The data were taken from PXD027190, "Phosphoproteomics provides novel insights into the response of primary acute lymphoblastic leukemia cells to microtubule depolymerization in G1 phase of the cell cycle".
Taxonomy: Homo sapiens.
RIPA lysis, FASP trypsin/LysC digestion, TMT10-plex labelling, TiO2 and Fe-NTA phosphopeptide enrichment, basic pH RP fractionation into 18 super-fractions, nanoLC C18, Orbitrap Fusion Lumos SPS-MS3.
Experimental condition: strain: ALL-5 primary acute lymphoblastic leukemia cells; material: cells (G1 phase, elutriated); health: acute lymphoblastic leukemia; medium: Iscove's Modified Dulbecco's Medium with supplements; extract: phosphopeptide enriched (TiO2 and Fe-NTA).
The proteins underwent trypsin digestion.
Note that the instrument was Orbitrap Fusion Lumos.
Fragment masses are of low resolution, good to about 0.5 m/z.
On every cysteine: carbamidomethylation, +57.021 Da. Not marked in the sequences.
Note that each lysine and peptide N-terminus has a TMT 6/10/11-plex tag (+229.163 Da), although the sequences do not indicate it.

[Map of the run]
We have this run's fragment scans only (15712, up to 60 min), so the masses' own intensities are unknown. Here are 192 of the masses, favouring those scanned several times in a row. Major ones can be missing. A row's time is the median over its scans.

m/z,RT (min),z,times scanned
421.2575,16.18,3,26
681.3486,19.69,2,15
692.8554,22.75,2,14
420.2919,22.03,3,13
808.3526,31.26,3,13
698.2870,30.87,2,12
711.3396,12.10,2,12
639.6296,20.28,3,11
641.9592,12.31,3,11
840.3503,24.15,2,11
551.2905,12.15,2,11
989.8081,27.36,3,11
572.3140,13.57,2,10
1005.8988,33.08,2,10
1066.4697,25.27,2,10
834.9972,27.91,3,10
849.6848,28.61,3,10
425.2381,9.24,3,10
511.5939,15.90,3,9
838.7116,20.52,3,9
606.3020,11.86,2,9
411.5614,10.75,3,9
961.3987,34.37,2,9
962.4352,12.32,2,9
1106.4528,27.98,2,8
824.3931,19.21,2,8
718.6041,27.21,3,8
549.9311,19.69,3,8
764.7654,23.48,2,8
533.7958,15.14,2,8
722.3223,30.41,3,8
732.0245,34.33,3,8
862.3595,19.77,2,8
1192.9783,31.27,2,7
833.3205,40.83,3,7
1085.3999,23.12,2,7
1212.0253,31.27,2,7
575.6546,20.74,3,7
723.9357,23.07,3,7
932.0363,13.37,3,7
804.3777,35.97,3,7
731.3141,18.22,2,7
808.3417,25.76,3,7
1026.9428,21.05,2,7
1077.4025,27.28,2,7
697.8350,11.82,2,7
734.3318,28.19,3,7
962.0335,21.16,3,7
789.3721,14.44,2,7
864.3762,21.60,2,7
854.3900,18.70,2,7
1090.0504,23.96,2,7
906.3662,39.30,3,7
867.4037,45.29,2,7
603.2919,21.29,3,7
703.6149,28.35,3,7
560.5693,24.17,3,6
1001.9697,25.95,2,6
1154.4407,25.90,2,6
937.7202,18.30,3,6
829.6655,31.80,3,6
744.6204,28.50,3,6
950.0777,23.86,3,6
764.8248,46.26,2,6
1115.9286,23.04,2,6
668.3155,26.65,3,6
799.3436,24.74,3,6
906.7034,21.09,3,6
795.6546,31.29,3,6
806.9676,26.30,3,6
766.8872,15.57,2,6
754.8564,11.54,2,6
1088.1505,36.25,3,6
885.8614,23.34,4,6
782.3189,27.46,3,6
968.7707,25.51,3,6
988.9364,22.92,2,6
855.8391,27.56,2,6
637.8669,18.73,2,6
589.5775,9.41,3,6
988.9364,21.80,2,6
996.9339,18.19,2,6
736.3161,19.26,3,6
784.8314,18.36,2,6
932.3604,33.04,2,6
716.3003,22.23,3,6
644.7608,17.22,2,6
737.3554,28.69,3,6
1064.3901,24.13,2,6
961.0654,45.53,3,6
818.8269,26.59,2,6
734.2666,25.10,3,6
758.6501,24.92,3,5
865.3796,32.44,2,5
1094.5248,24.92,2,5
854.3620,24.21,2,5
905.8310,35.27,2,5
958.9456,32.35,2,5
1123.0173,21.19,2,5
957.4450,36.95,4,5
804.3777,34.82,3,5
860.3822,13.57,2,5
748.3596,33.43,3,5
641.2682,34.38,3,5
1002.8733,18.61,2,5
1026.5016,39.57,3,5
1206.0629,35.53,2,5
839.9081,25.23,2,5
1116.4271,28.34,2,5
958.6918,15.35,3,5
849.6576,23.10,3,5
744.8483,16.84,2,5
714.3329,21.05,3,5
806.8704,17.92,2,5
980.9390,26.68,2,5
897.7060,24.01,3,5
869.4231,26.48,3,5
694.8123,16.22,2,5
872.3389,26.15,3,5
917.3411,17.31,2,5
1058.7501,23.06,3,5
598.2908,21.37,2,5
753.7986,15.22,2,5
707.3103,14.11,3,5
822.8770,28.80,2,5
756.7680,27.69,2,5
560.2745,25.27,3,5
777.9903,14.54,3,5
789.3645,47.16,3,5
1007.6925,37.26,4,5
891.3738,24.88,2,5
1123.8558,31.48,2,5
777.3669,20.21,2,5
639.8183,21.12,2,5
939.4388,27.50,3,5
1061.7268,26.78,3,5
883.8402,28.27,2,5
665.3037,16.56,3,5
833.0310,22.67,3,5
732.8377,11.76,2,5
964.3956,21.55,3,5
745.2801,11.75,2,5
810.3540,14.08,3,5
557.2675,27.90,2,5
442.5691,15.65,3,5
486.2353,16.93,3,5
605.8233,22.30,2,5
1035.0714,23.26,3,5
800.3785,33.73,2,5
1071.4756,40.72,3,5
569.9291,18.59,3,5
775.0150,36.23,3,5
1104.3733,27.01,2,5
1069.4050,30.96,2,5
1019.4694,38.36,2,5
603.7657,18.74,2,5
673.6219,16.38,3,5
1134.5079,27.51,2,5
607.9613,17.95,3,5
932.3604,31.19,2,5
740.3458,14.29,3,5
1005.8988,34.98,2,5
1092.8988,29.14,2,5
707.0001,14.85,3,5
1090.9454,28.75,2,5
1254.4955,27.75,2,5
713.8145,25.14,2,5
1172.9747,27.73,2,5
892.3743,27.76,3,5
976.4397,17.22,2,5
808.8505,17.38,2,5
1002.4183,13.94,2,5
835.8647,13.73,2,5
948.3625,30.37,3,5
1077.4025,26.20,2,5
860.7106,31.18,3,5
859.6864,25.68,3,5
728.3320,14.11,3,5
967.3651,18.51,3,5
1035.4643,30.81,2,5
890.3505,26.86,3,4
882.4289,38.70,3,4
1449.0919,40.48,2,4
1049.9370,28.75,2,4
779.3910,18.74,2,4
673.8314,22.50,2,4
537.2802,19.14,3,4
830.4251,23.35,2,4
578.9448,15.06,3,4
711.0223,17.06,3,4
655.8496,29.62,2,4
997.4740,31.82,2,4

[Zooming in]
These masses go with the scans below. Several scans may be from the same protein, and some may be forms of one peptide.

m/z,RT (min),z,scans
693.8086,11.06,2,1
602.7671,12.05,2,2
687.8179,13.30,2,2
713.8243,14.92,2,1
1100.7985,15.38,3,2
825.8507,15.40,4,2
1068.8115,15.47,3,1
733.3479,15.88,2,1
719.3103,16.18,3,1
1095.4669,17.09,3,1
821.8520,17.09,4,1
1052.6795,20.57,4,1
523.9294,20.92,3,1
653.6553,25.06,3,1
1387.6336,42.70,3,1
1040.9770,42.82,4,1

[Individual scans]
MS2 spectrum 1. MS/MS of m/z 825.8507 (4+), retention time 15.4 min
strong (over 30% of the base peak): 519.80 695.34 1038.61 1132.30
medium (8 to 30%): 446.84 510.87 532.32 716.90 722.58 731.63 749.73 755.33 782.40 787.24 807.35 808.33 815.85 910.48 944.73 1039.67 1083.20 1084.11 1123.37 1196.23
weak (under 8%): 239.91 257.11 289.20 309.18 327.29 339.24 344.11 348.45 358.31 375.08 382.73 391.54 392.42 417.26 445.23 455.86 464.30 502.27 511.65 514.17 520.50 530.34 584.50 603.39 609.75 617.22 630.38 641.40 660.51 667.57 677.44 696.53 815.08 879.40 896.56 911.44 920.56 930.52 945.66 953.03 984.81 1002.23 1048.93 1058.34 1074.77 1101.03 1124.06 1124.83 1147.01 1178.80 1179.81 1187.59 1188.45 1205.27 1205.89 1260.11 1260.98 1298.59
Ranking:
* QSSYSQQPYNNQGQQQNM(+15.99)ESSGS(+79.97)QGGR [0.80]
* QSSYSQQPYNNQGQQQNM(+15.99)ESS(+79.97)GSQGGR [0.15]
* QSSYSQQPYNNQGQQQNM(+15.99)ES(+79.97)SGSQGGR [0.05]
Positional isomers that this scan does not fully resolve.
Ion assignments, taking the likeliest candidate: {"289.20": "y3+", "641.40": "y6+", "731.63": "y13++", "944.73": "y17++", "1132.30": "y20++", "1196.23": "y21++", "358.31": "b1+", "445.23": "b2+", "532.32": "b3+", "695.34": "b4+", "782.40": "b5+", "910.48": "b6+", "1038.61": "b7+", "519.80": "b7++", "1298.59": "b9+", "920.56": "b14++", "630.38": "y7-H3PO4+", "953.03": "y18-H3PO4++", "1147.01": "y21-H3PO4++", "677.44": "b4-H2O+", "1083.20": "y20-H3PO4++ or y19++", "696.53": "b4+ isotope", "1039.67": "b7+ isotope"}

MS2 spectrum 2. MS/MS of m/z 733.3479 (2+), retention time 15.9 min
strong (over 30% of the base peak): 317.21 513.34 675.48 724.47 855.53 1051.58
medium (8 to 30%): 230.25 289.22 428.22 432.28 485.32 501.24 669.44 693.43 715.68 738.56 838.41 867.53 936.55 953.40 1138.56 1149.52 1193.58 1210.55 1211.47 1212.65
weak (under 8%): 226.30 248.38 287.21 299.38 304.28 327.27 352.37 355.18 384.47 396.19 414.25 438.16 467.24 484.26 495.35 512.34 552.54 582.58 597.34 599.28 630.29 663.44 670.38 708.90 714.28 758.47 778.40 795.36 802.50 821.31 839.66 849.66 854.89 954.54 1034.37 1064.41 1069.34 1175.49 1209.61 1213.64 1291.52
Ranking:
* SPVPQES(+79.97)QER [0.99]
Ion assignments: {"304.28": "y2+", "432.28": "y3+", "599.28": "y4+", "953.40": "y7+", "1149.52": "y9+", "317.21": "b1+", "513.34": "b3+", "738.56": "b5+", "867.53": "b6+", "1291.52": "b9+", "287.21": "y2-NH3+", "501.24": "y4-H3PO4+", "630.29": "y5-H3PO4+", "758.47": "y6-H3PO4+", "838.41": "y6-H2O+", "855.53": "y7-H3PO4+", "428.22": "y7-H3PO4++", "1051.58": "y9-H3PO4+", "495.35": "b3-H2O+", "936.55": "b7-H3PO4+", "1193.58": "b9-H3PO4+", "289.22": "a1+", "485.32": "a3+", "724.47": "precursor-H2O++"}

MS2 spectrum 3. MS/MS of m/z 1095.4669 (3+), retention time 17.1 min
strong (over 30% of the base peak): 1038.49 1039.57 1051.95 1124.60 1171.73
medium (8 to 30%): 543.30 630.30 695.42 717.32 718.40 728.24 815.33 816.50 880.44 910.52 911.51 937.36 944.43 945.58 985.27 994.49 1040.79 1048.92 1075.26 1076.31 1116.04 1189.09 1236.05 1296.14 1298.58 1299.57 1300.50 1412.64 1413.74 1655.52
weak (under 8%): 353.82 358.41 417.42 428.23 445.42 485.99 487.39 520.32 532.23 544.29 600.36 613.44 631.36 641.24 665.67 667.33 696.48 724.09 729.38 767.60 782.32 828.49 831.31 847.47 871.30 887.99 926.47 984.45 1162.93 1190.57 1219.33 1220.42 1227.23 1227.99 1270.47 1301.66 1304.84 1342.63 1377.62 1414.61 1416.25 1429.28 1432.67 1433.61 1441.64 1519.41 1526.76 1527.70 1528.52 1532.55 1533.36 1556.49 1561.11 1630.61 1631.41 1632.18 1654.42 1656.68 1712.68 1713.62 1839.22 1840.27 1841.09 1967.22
Ranking:
* QSSYSQQPYNNQGQQQNMESSGS(+79.97)QGGR [0.90]
* QSSYSQQPYNNQGQQQNMESS(+79.97)GSQGGR [0.05]
Positional isomers that this scan does not fully resolve.
Ion assignments, taking the likeliest candidate: {"641.24": "y6+", "728.24": "y7+", "815.33": "y8+", "944.43": "y9+", "1630.61": "y15+", "937.36": "y17++", "358.41": "b1+", "532.23": "b3+", "695.42": "b4+", "782.32": "b5+", "910.52": "b6+", "1038.49": "b7+", "1298.58": "b9+", "1412.64": "b10+", "1526.76": "b11+", "984.45": "b15++", "1048.92": "b16++", "543.30": "y6-H3PO4+", "630.30": "y7-H3PO4+", "717.32": "y8-H3PO4+", "926.47": "y9-H2O+", "1219.33": "y12-H3PO4+", "1299.57": "y12-H2O+", "1532.55": "y15-H3PO4+", "887.99": "y17-H3PO4++", "847.47": "b13-H2O++", "667.33": "a4+", "985.27": "y18-H2O++ or y18-NH3++", "544.29": "y6-H3PO4+ isotope", "696.48": "b4+ isotope", "911.51": "b6+ isotope", "1039.57": "b7+ isotope", "1220.42": "y12-H3PO4+ isotope", "1300.50": "y12-H2O+ isotope", "1413.74": "b10+ isotope", "1527.70": "b11+ isotope", "1533.36": "y15-H3PO4+ isotope", "1631.41": "y15+ isotope"}

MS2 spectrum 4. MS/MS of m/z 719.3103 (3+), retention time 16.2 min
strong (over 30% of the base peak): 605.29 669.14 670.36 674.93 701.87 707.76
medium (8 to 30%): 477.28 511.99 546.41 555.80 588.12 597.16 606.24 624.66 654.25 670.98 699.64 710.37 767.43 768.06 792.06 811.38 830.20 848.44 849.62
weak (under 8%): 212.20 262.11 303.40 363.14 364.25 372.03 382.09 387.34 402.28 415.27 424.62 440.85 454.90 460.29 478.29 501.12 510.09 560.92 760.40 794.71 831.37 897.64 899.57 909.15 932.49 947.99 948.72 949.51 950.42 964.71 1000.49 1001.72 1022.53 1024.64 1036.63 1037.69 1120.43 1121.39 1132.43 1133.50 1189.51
Ranking:
* M(+15.99)SDYS(+79.97)PNSTGSVQNTSR [0.75]
* M(+15.99)S(+79.97)DYSPNSTGSVQNTSR [0.20]
Positional isomers that this scan does not fully resolve.
Ion assignments, taking the likeliest candidate: {"262.11": "y2+", "363.14": "y3+", "477.28": "y4+", "605.29": "y5+", "848.44": "y8+", "424.62": "y8++", "1036.63": "y10+", "624.66": "y12++", "707.76": "y13++", "909.15": "b5+", "1120.43": "b7+", "897.64": "b14++", "947.99": "b15++", "460.29": "y4-NH3+", "932.49": "y9-NH3+", "811.38": "b5-H3PO4+", "1022.53": "b7-H3PO4+", "767.43": "b12-H2O++", "364.25": "y3+ isotope", "478.29": "y4+ isotope", "849.62": "y8+ isotope", "1037.69": "y10+ isotope", "1121.39": "b7+ isotope"}

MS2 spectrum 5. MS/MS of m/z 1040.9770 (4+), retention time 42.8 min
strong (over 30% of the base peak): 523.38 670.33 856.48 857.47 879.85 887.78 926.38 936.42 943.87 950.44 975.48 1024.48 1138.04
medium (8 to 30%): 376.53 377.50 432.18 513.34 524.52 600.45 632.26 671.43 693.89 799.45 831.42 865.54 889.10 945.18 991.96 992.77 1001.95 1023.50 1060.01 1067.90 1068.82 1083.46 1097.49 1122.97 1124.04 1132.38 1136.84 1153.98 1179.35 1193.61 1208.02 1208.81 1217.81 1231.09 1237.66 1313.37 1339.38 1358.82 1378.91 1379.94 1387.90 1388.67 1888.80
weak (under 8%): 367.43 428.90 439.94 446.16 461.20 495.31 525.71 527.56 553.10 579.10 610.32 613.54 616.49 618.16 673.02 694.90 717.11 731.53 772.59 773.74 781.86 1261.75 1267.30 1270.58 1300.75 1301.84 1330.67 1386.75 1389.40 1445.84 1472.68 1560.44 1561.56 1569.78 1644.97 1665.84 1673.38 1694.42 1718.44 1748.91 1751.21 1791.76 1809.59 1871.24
Ranking:
* TDADSESDNS(+79.97)DNNTIFVQGLGEGVSTDQVGEFFK [0.35]
* TDADS(+79.97)ESDNSDNNTIFVQGLGEGVSTDQVGEFFK [0.30]
* TDADSES(+79.97)DNSDNNTIFVQGLGEGVSTDQVGEFFK [0.20]
Positional isomers that this scan does not fully resolve.
Ion assignments, taking the likeliest candidate: {"376.53": "y1+", "523.38": "y2+", "670.33": "y3+", "799.45": "y4+", "856.48": "y5+", "428.90": "y5++", "1386.75": "y10+", "693.89": "y10++", "950.44": "y16++", "1193.61": "y20++", "446.16": "b2+", "632.26": "b4+", "1560.44": "b12+", "1888.80": "b15+", "945.18": "b15++", "1067.90": "b17++", "1132.38": "b18++", "1809.59": "y32-H3PO4++", "1313.37": "b10-H2O+", "1122.97": "b18-H2O++", "1208.02": "b20-H2O++", "1339.38": "b24-H3PO4++", "1083.46": "y7+ or b18-H3PO4++", "524.52": "y2+ isotope", "857.47": "y5+ isotope", "1561.56": "b12+ isotope"}

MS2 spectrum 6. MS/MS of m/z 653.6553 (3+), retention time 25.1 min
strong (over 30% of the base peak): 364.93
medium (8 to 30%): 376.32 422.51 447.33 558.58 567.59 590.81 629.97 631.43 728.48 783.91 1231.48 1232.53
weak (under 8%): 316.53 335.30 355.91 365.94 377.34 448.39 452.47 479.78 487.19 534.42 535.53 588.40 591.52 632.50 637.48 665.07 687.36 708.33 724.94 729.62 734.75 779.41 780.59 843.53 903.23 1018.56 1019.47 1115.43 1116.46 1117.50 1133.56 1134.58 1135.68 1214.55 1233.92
Ranking:
* GEATVS(+79.97)FDDPPSAK [0.98]
Ion assignments: {"376.32": "y1+", "447.33": "y2+", "534.42": "y3+", "631.43": "y4+", "728.48": "y5+", "364.93": "y5++", "843.53": "y6+", "422.51": "y6++", "588.40": "b4+", "687.36": "b5+", "1116.46": "b8+", "558.58": "b8++", "1231.48": "b9+", "637.48": "y10-H3PO4++", "452.47": "b7-H3PO4++", "1018.56": "b8-H3PO4+", "1133.56": "b9-H3PO4+", "567.59": "b9-H3PO4++", "708.33": "b12-H3PO4++", "377.34": "y1+ isotope", "448.39": "y2+ isotope", "535.53": "y3+ isotope", "632.50": "y4+ isotope", "729.62": "y5+ isotope", "1117.50": "b8+ isotope", "1134.58": "b9-H3PO4+ isotope", "1232.53": "b9+ isotope"}

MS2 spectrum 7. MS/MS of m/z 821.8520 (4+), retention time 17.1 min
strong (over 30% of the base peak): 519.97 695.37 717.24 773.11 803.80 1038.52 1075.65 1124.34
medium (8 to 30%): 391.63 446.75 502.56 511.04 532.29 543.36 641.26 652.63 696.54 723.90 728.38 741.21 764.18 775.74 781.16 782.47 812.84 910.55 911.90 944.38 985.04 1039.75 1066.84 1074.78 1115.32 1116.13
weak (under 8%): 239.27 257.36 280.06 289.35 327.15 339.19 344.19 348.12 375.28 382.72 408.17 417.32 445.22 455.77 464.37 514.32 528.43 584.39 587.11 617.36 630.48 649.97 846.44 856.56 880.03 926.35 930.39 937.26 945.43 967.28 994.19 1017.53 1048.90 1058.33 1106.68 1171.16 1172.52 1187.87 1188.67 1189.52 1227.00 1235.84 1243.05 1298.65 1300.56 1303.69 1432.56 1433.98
Same neutral mass as scan 3, in a different charge state and at about the same time. The peaks in common include that scan's b4+, b5+, b6+, b7+, b9+, y6+, y7+ and y9+.
Ranking:
* QSSYSQQPYNNQGQQQNMESSGS(+79.97)QGGR [0.95]
Ion assignments: {"289.35": "y3+", "584.39": "y5+", "641.26": "y6+", "728.38": "y7+", "408.17": "y8++", "944.38": "y9+", "1189.52": "y11+", "880.03": "y16++", "994.19": "y18++", "1075.65": "y19++", "1124.34": "y20++", "445.22": "b2+", "532.29": "b3+", "695.37": "b4+", "782.47": "b5+", "910.55": "b6+", "1038.52": "b7+", "519.97": "b7++", "1298.65": "b9+", "856.56": "b13++", "1171.16": "b18++", "543.36": "y6-H3PO4+", "630.48": "y7-H3PO4+", "717.24": "y8-H3PO4+", "846.44": "y9-H3PO4+", "926.35": "y9-H2O+", "1058.33": "y10-NH3+", "1172.52": "y11-NH3+", "514.32": "b3-H2O+", "696.54": "b4+ isotope", "945.43": "y9+ isotope"}

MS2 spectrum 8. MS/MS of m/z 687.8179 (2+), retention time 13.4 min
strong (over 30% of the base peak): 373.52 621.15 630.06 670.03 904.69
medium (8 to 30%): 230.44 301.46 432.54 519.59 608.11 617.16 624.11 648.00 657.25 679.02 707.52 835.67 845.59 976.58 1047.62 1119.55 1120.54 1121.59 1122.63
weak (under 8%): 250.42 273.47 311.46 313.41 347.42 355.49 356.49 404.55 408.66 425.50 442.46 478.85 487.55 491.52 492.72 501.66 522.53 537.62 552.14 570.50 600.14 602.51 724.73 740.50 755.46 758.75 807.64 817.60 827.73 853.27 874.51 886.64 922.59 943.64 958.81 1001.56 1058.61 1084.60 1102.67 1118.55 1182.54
Ranking:
* AMSTSQS(+79.97)PTR [0.98]
Ion assignments: {"373.52": "y3+", "301.46": "b1+", "432.54": "b2+", "519.59": "b3+", "707.52": "b5+", "835.67": "b6+", "355.49": "y3-H2O+", "442.46": "y4-H3PO4+", "522.53": "y4-H2O+", "570.50": "y5-H3PO4+", "758.75": "y7-H3PO4+", "845.59": "y8-H3PO4+", "976.58": "y9-H3PO4+", "602.51": "b4-H2O+", "817.60": "b6-H2O+", "904.69": "b7-H3PO4+", "1102.67": "b9-H3PO4+", "273.47": "a1+", "404.55": "a2+", "491.52": "a3+", "679.02": "precursor-H2O++"}

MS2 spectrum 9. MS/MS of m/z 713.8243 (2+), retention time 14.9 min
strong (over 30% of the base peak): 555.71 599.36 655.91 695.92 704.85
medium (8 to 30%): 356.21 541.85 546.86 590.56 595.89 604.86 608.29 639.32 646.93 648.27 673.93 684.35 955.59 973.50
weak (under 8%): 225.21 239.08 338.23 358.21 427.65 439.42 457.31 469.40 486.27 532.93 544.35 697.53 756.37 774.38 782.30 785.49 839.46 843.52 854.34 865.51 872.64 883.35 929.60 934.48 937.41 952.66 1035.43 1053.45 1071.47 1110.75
Ranking:
* QQS(+79.97)ETSTHSI [0.98]
Ion assignments: {"356.21": "y3+", "457.31": "y4+", "544.35": "y5+", "774.38": "y7+", "358.21": "b1+", "486.27": "b2+", "782.30": "b4+", "883.35": "b5+", "1071.47": "b7+", "604.86": "b8++", "648.27": "b9++", "338.23": "y3-H2O+", "439.42": "y4-H2O+", "756.37": "y7-H2O+", "843.52": "y8-H3PO4+", "684.35": "b4-H3PO4+", "785.49": "b5-H3PO4+", "865.51": "b5-H2O+", "872.64": "b6-H3PO4+", "973.50": "b7-H3PO4+", "1053.45": "b7-H2O+", "555.71": "b8-H3PO4++", "595.89": "b8-H2O++", "599.36": "b9-H3PO4++", "704.85": "precursor-H2O++"}

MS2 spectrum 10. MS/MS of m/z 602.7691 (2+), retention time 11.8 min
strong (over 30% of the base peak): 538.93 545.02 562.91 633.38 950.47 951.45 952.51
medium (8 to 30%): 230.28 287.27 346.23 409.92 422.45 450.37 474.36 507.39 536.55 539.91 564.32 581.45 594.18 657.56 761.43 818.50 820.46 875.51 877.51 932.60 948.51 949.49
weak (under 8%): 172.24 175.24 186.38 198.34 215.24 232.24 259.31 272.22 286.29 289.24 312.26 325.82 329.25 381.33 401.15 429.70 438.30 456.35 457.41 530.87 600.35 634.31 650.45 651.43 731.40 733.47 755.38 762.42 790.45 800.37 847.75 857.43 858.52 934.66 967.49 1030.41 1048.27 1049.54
Ranking:
* GYGGS(+79.97)QGGGR [0.99]
Ion assignments: {"175.24": "y1+", "289.24": "y3+", "346.23": "y4+", "474.36": "y5+", "287.27": "b1+", "450.37": "b2+", "507.39": "b3+", "564.32": "b4+", "215.24": "y2-NH3+", "456.35": "y5-H2O+", "457.41": "y5-NH3+", "600.35": "y7-H3PO4+", "657.56": "y8-H3PO4+", "820.46": "y9-H3PO4+", "633.38": "b5-H3PO4+", "761.43": "b6-H3PO4+", "818.50": "b7-H3PO4+", "875.51": "b8-H3PO4+", "932.60": "b9-H3PO4+", "259.31": "a1+", "422.45": "a2+", "536.55": "a4+", "594.18": "precursor-H2O++", "634.31": "b5-H3PO4+ isotope", "762.42": "b6-H3PO4+ isotope"}

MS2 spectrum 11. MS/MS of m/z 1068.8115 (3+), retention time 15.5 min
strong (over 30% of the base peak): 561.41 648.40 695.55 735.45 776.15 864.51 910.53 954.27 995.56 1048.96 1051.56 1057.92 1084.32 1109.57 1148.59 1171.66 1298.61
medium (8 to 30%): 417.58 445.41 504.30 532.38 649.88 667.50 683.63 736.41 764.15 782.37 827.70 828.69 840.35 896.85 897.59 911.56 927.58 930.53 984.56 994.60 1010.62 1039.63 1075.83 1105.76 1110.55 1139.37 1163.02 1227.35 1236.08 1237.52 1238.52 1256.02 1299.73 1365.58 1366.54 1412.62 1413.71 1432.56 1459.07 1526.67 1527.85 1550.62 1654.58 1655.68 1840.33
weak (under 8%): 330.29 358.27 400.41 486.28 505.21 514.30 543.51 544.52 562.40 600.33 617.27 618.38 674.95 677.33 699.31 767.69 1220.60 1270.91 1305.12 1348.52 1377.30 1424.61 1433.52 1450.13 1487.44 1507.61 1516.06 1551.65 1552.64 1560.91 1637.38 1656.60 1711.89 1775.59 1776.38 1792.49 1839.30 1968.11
Relative to scan 3, this peptide measures about 79.97 Da lighter. The peaks in common include that scan's b4+, b5+, b6+, b9+, b10+, b11+, b15++ and b16++. Moved by the same mass: scan 3's y6+ to 561.41, y7+ to 648.40, y8+ to 735.45, y9+ to 864.51, y15+ to 1550.62.
Ranking:
* QSSYSQQPYNNQGQQQNMESSGSQGGR [0.99]
Ion assignments: {"504.30": "y5+", "561.41": "y6+", "648.40": "y7+", "735.45": "y8+", "864.51": "y9+", "995.56": "y10+", "1109.57": "y11+", "1237.52": "y12+", "1365.58": "y13+", "683.63": "y13++", "1550.62": "y15+", "776.15": "y15++", "840.35": "y16++", "896.85": "y17++", "954.27": "y18++", "1084.32": "y20++", "1256.02": "y23++", "358.27": "b1+", "445.41": "b2+", "532.38": "b3+", "695.55": "b4+", "782.37": "b5+", "910.53": "b6+", "1298.61": "b9+", "649.88": "b9++", "1412.62": "b10+", "1526.67": "b11+", "764.15": "b11++", "1711.89": "b13+", "1968.11": "b15+", "984.56": "b15++", "1048.96": "b16++", "1105.76": "b17++", "1459.07": "b24++", "1487.44": "b25++", "486.28": "y5-H2O+", "1220.60": "y12-NH3+", "514.30": "b3-H2O+", "1039.63": "b16-H2O++", "330.29": "a1+", "667.50": "a4+", "1010.62": "a7+", "505.21": "y5+ isotope", "562.40": "y6+ isotope", "736.41": "y8+ isotope", "911.56": "b6+ isotope", "1110.55": "y11+ isotope", "1238.52": "y12+ isotope", "1299.73": "b9+ isotope", "1366.54": "y13+ isotope", "1413.71": "b10+ isotope", "1527.85": "b11+ isotope", "1551.65": "y15+ isotope"}

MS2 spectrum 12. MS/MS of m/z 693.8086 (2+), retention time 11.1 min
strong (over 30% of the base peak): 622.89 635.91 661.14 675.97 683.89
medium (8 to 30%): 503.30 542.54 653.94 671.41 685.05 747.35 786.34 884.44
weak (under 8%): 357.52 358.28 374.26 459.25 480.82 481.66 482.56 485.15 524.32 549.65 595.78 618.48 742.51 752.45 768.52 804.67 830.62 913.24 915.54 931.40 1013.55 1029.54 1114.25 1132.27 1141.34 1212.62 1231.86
Ranking:
* QTT(+79.97)EDEQAR [0.95]
Ion assignments: {"374.26": "y3+", "503.30": "y4+", "618.48": "y5+", "747.35": "y6+", "358.28": "b1+", "459.25": "b2+", "884.44": "b5+", "1212.62": "b8+", "485.15": "y4-H2O+", "931.40": "y8-H3PO4+", "542.54": "b3-H3PO4+", "671.41": "b4-H3PO4+", "786.34": "b5-H3PO4+", "915.54": "b6-H3PO4+"}

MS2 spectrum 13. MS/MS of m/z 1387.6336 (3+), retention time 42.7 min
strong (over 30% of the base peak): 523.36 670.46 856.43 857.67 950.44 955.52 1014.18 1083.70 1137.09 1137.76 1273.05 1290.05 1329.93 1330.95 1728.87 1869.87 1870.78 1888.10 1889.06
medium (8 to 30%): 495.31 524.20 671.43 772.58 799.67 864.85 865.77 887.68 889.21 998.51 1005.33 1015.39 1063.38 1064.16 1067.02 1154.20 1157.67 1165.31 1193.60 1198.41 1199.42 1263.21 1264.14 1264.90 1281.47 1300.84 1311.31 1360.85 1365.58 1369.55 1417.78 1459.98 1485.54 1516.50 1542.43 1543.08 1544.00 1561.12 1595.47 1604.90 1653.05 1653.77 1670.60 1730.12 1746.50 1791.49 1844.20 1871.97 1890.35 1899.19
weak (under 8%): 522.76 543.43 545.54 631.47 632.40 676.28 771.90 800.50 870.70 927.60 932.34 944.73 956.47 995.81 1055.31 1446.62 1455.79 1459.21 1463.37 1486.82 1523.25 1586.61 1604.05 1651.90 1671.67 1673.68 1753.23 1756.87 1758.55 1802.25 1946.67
Ranking:
* TDADS(+79.97)ESDNSDNNTIFVQGLGEGVSTDQVGEFFK [0.65]
* TDADSES(+79.97)DNSDNNTIFVQGLGEGVSTDQVGEFFK [0.20]
* TDADSESDNS(+79.97)DNNTIFVQGLGEGVSTDQVGEFFK [0.05]
* T(+79.97)DADSESDNSDNNTIFVQGLGEGVSTDQVGEFFK [0.05]
Positional isomers that this scan does not fully resolve.
Ion assignments, taking the likeliest candidate: {"523.36": "y2+", "670.46": "y3+", "856.43": "y5+", "955.52": "y6+", "1083.70": "y7+", "771.90": "y12++", "1728.87": "y14+", "864.85": "y14++", "1014.18": "y17++", "1063.38": "y18++", "1137.09": "y19++", "1193.60": "y20++", "1459.21": "y25++", "1516.50": "y26++", "1446.62": "b11+", "1746.50": "b31++", "1758.55": "b14-NH3+", "1870.78": "b15-H2O+", "1290.05": "b23-H3PO4++", "1844.20": "b33-H3PO4++", "524.20": "y2+ isotope", "671.43": "y3+ isotope", "956.47": "y6+ isotope", "1871.97": "b15-H2O+ isotope"}

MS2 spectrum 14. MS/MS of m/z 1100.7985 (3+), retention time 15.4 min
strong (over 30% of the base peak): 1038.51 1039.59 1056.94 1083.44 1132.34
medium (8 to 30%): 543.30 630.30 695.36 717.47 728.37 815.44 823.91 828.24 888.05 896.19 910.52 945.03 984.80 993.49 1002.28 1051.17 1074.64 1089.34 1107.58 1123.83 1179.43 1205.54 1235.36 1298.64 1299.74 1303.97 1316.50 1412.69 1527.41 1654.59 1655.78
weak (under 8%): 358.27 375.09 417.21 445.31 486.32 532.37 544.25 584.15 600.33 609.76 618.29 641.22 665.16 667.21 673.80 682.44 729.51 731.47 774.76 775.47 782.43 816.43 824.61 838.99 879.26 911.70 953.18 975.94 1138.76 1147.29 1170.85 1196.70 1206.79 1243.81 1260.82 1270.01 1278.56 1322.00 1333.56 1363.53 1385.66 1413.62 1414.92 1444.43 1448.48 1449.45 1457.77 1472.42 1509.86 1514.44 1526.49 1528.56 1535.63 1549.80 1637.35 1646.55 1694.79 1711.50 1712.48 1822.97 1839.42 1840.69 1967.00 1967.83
Compared with scan 7, this peptide measures about 15.99 Da heavier. Recurring here: that scan's b4+, b5+, b6+, b7+, b9+, y5+, y6+ and y7+. Moved by the same mass, divided by the ion's charge: scan 7's b18++ to 1179.43, y11+ to 1205.54, y16++ to 888.05, y18++ to 1002.28, y19++ to 1083.44.
Ranking:
* QSSYSQQPYNNQGQQQNM(+15.99)ESSGS(+79.97)QGGR [0.95]
Ion assignments: {"417.21": "y4+", "584.15": "y5+", "641.22": "y6+", "728.37": "y7+", "1205.54": "y11+", "1333.56": "y12+", "731.47": "y13++", "1646.55": "y15+", "823.91": "y15++", "888.05": "y16++", "945.03": "y17++", "1002.28": "y18++", "1083.44": "y19++", "1132.34": "y20++", "1303.97": "y23++", "358.27": "b1+", "445.31": "b2+", "532.37": "b3+", "695.36": "b4+", "782.43": "b5+", "910.52": "b6+", "1038.51": "b7+", "1298.64": "b9+", "1412.69": "b10+", "1967.83": "b15+", "984.80": "b15++", "1179.43": "b18++", "1243.81": "b19++", "486.32": "y5-H3PO4+", "543.30": "y6-H3PO4+", "630.30": "y7-H3PO4+", "717.47": "y8-H3PO4+", "1316.50": "y12-NH3+", "1363.53": "y13-H3PO4+", "682.44": "y13-H3PO4++", "774.76": "y15-H3PO4++", "838.99": "y16-H3PO4++", "896.19": "y17-H3PO4++", "953.18": "y18-H3PO4++", "1074.64": "y19-H2O++", "1147.29": "y21-H3PO4++", "1457.77": "b24-H3PO4++", "815.44": "y8+ or y15-NH3++", "993.49": "y10-H3PO4+ or y18-NH3++", "1107.58": "a8+ or y11-H3PO4+", "544.25": "y6-H3PO4+ isotope", "729.51": "y7+ isotope", "911.70": "b6+ isotope", "1039.59": "b7+ isotope", "1299.74": "b9+ isotope", "1413.62": "b10+ isotope"}

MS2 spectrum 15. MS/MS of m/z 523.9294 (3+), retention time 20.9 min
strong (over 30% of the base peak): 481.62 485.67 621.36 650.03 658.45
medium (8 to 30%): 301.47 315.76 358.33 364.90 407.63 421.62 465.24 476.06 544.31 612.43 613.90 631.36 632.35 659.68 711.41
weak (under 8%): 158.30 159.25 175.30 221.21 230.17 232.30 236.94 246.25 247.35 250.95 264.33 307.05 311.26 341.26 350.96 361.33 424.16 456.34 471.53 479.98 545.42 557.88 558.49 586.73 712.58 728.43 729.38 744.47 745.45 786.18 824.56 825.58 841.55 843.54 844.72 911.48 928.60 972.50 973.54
Ranking:
* NREVISWGS(+79.97)GR [0.99]
Ion assignments: {"175.30": "y1+", "232.30": "y2+", "471.53": "y8++", "613.90": "y10++", "728.43": "b4+", "841.55": "b5+", "928.60": "b6+", "465.24": "b6++", "557.88": "b7++", "358.33": "y4-H3PO4+", "544.31": "y5-H3PO4+", "631.36": "y6-H3PO4+", "744.47": "y7-H3PO4+", "843.54": "y8-H3PO4+", "972.50": "y9-H3PO4+", "612.43": "b3-NH3+", "711.41": "b4-NH3+", "364.90": "b4++ or y6++", "421.62": "y7++ or b5++", "545.42": "y5-H3PO4+ isotope", "632.35": "y6-H3PO4+ isotope", "712.58": "b4-NH3+ isotope", "745.45": "y7-H3PO4+ isotope", "844.72": "y8-H3PO4+ isotope", "973.54": "y9-H3PO4+ isotope"}

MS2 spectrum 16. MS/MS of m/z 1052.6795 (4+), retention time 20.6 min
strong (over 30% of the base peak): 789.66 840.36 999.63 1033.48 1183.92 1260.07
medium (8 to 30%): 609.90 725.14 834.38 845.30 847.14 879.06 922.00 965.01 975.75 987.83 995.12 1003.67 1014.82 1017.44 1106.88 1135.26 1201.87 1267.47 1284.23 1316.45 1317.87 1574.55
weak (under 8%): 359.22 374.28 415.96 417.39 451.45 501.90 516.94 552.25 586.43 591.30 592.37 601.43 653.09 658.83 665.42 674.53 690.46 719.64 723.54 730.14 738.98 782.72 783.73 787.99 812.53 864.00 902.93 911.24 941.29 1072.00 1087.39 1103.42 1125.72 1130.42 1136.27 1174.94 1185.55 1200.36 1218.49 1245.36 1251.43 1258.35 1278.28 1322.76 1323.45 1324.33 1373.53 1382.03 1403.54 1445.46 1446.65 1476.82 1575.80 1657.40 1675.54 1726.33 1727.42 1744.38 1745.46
Ranking:
* NSCQDS(+79.97)EADEETS(+79.97)PGFDEQEDGSSSQTANKPSR [0.95]
Ion assignments: {"359.22": "y3+", "653.09": "y10++", "725.14": "y12++", "847.14": "y14++", "911.24": "y15++", "975.75": "y16++", "1033.48": "y17++", "1106.88": "y18++", "1135.26": "y19++", "1183.92": "y20++", "789.66": "y20+++", "1267.47": "y21++", "845.30": "y21+++", "1317.87": "y22++", "879.06": "y22+++", "965.01": "y24+++", "1260.07": "y31+++", "834.38": "b5+", "1130.42": "b7+", "1316.45": "b9+", "1445.46": "b10+", "1574.55": "b11+", "1103.42": "b8-H3PO4+", "1218.49": "b9-H3PO4+", "922.00": "y23+++ or b13++"}

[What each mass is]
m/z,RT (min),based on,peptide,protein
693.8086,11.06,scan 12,QTT(+79.97)EDEQAR,PARG
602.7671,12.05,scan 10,GYGGS(+79.97)QGGGR,TAF15
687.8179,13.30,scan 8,AMSTSQS(+79.97)PTR,ZKSCAN8
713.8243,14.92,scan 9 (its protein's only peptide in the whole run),QQS(+79.97)ETSTHSI,RASA3 (rests on one peptide)
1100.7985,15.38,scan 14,QSSYSQQPYNNQGQQQNM(+15.99)ESSGS(+79.97)QGGR,TAF15
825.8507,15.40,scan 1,QSSYSQQPYNNQGQQQNM(+15.99)ESSGS(+79.97)QGGR (site uncertain),TAF15
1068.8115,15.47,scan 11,QSSYSQQPYNNQGQQQNMESSGSQGGR,TAF15
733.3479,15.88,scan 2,SPVPQES(+79.97)QER,ZKSCAN8
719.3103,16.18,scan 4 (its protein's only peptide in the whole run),M(+15.99)SDYS(+79.97)PNSTGSVQNTSR (site uncertain),TATDN2 (rests on one peptide)
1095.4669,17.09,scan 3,QSSYSQQPYNNQGQQQNMESSGS(+79.97)QGGR (site uncertain),TAF15
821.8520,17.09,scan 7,QSSYSQQPYNNQGQQQNMESSGS(+79.97)QGGR,TAF15
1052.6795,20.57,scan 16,NSCQDS(+79.97)EADEETS(+79.97)PGFDEQEDGSSSQTANKPSR,PARG
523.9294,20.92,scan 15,NREVISWGS(+79.97)GR,ATXN2
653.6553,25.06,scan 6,GEATVS(+79.97)FDDPPSAK,TAF15 (or a close relative)
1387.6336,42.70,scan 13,TDADS(+79.97)ESDNSDNNTIFVQGLGEGVSTDQVGEFFK (site uncertain),TAF15
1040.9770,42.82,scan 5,TDADSESDNS(+79.97)DNNTIFVQGLGEGVSTDQVGEFFK (site uncertain),TAF15

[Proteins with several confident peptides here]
- Scans 1, 3, 5, 6, 7, 10, 11, 13 and 14: 4 peptides of TATA-binding protein-associated factor 2N (TAF15, Q92804). These scans cover residues 75-101, 176-185, 222-255 and 284-297 of its 592 residues. 1 of the peptides could also come from a close relative.
- Scans 2 and 8: 2 peptides of Zinc finger protein with KRAB and SCAN domains 8 (ZKSCAN8, Q15776). These scans cover residues 177-196 of its 578 residues.
- Scans 12 and 16: 2 peptides of Poly(ADP-ribose) glycohydrolase (PARG, Q86W56). These scans cover residues 221-229 and 311-343 of its 976 residues.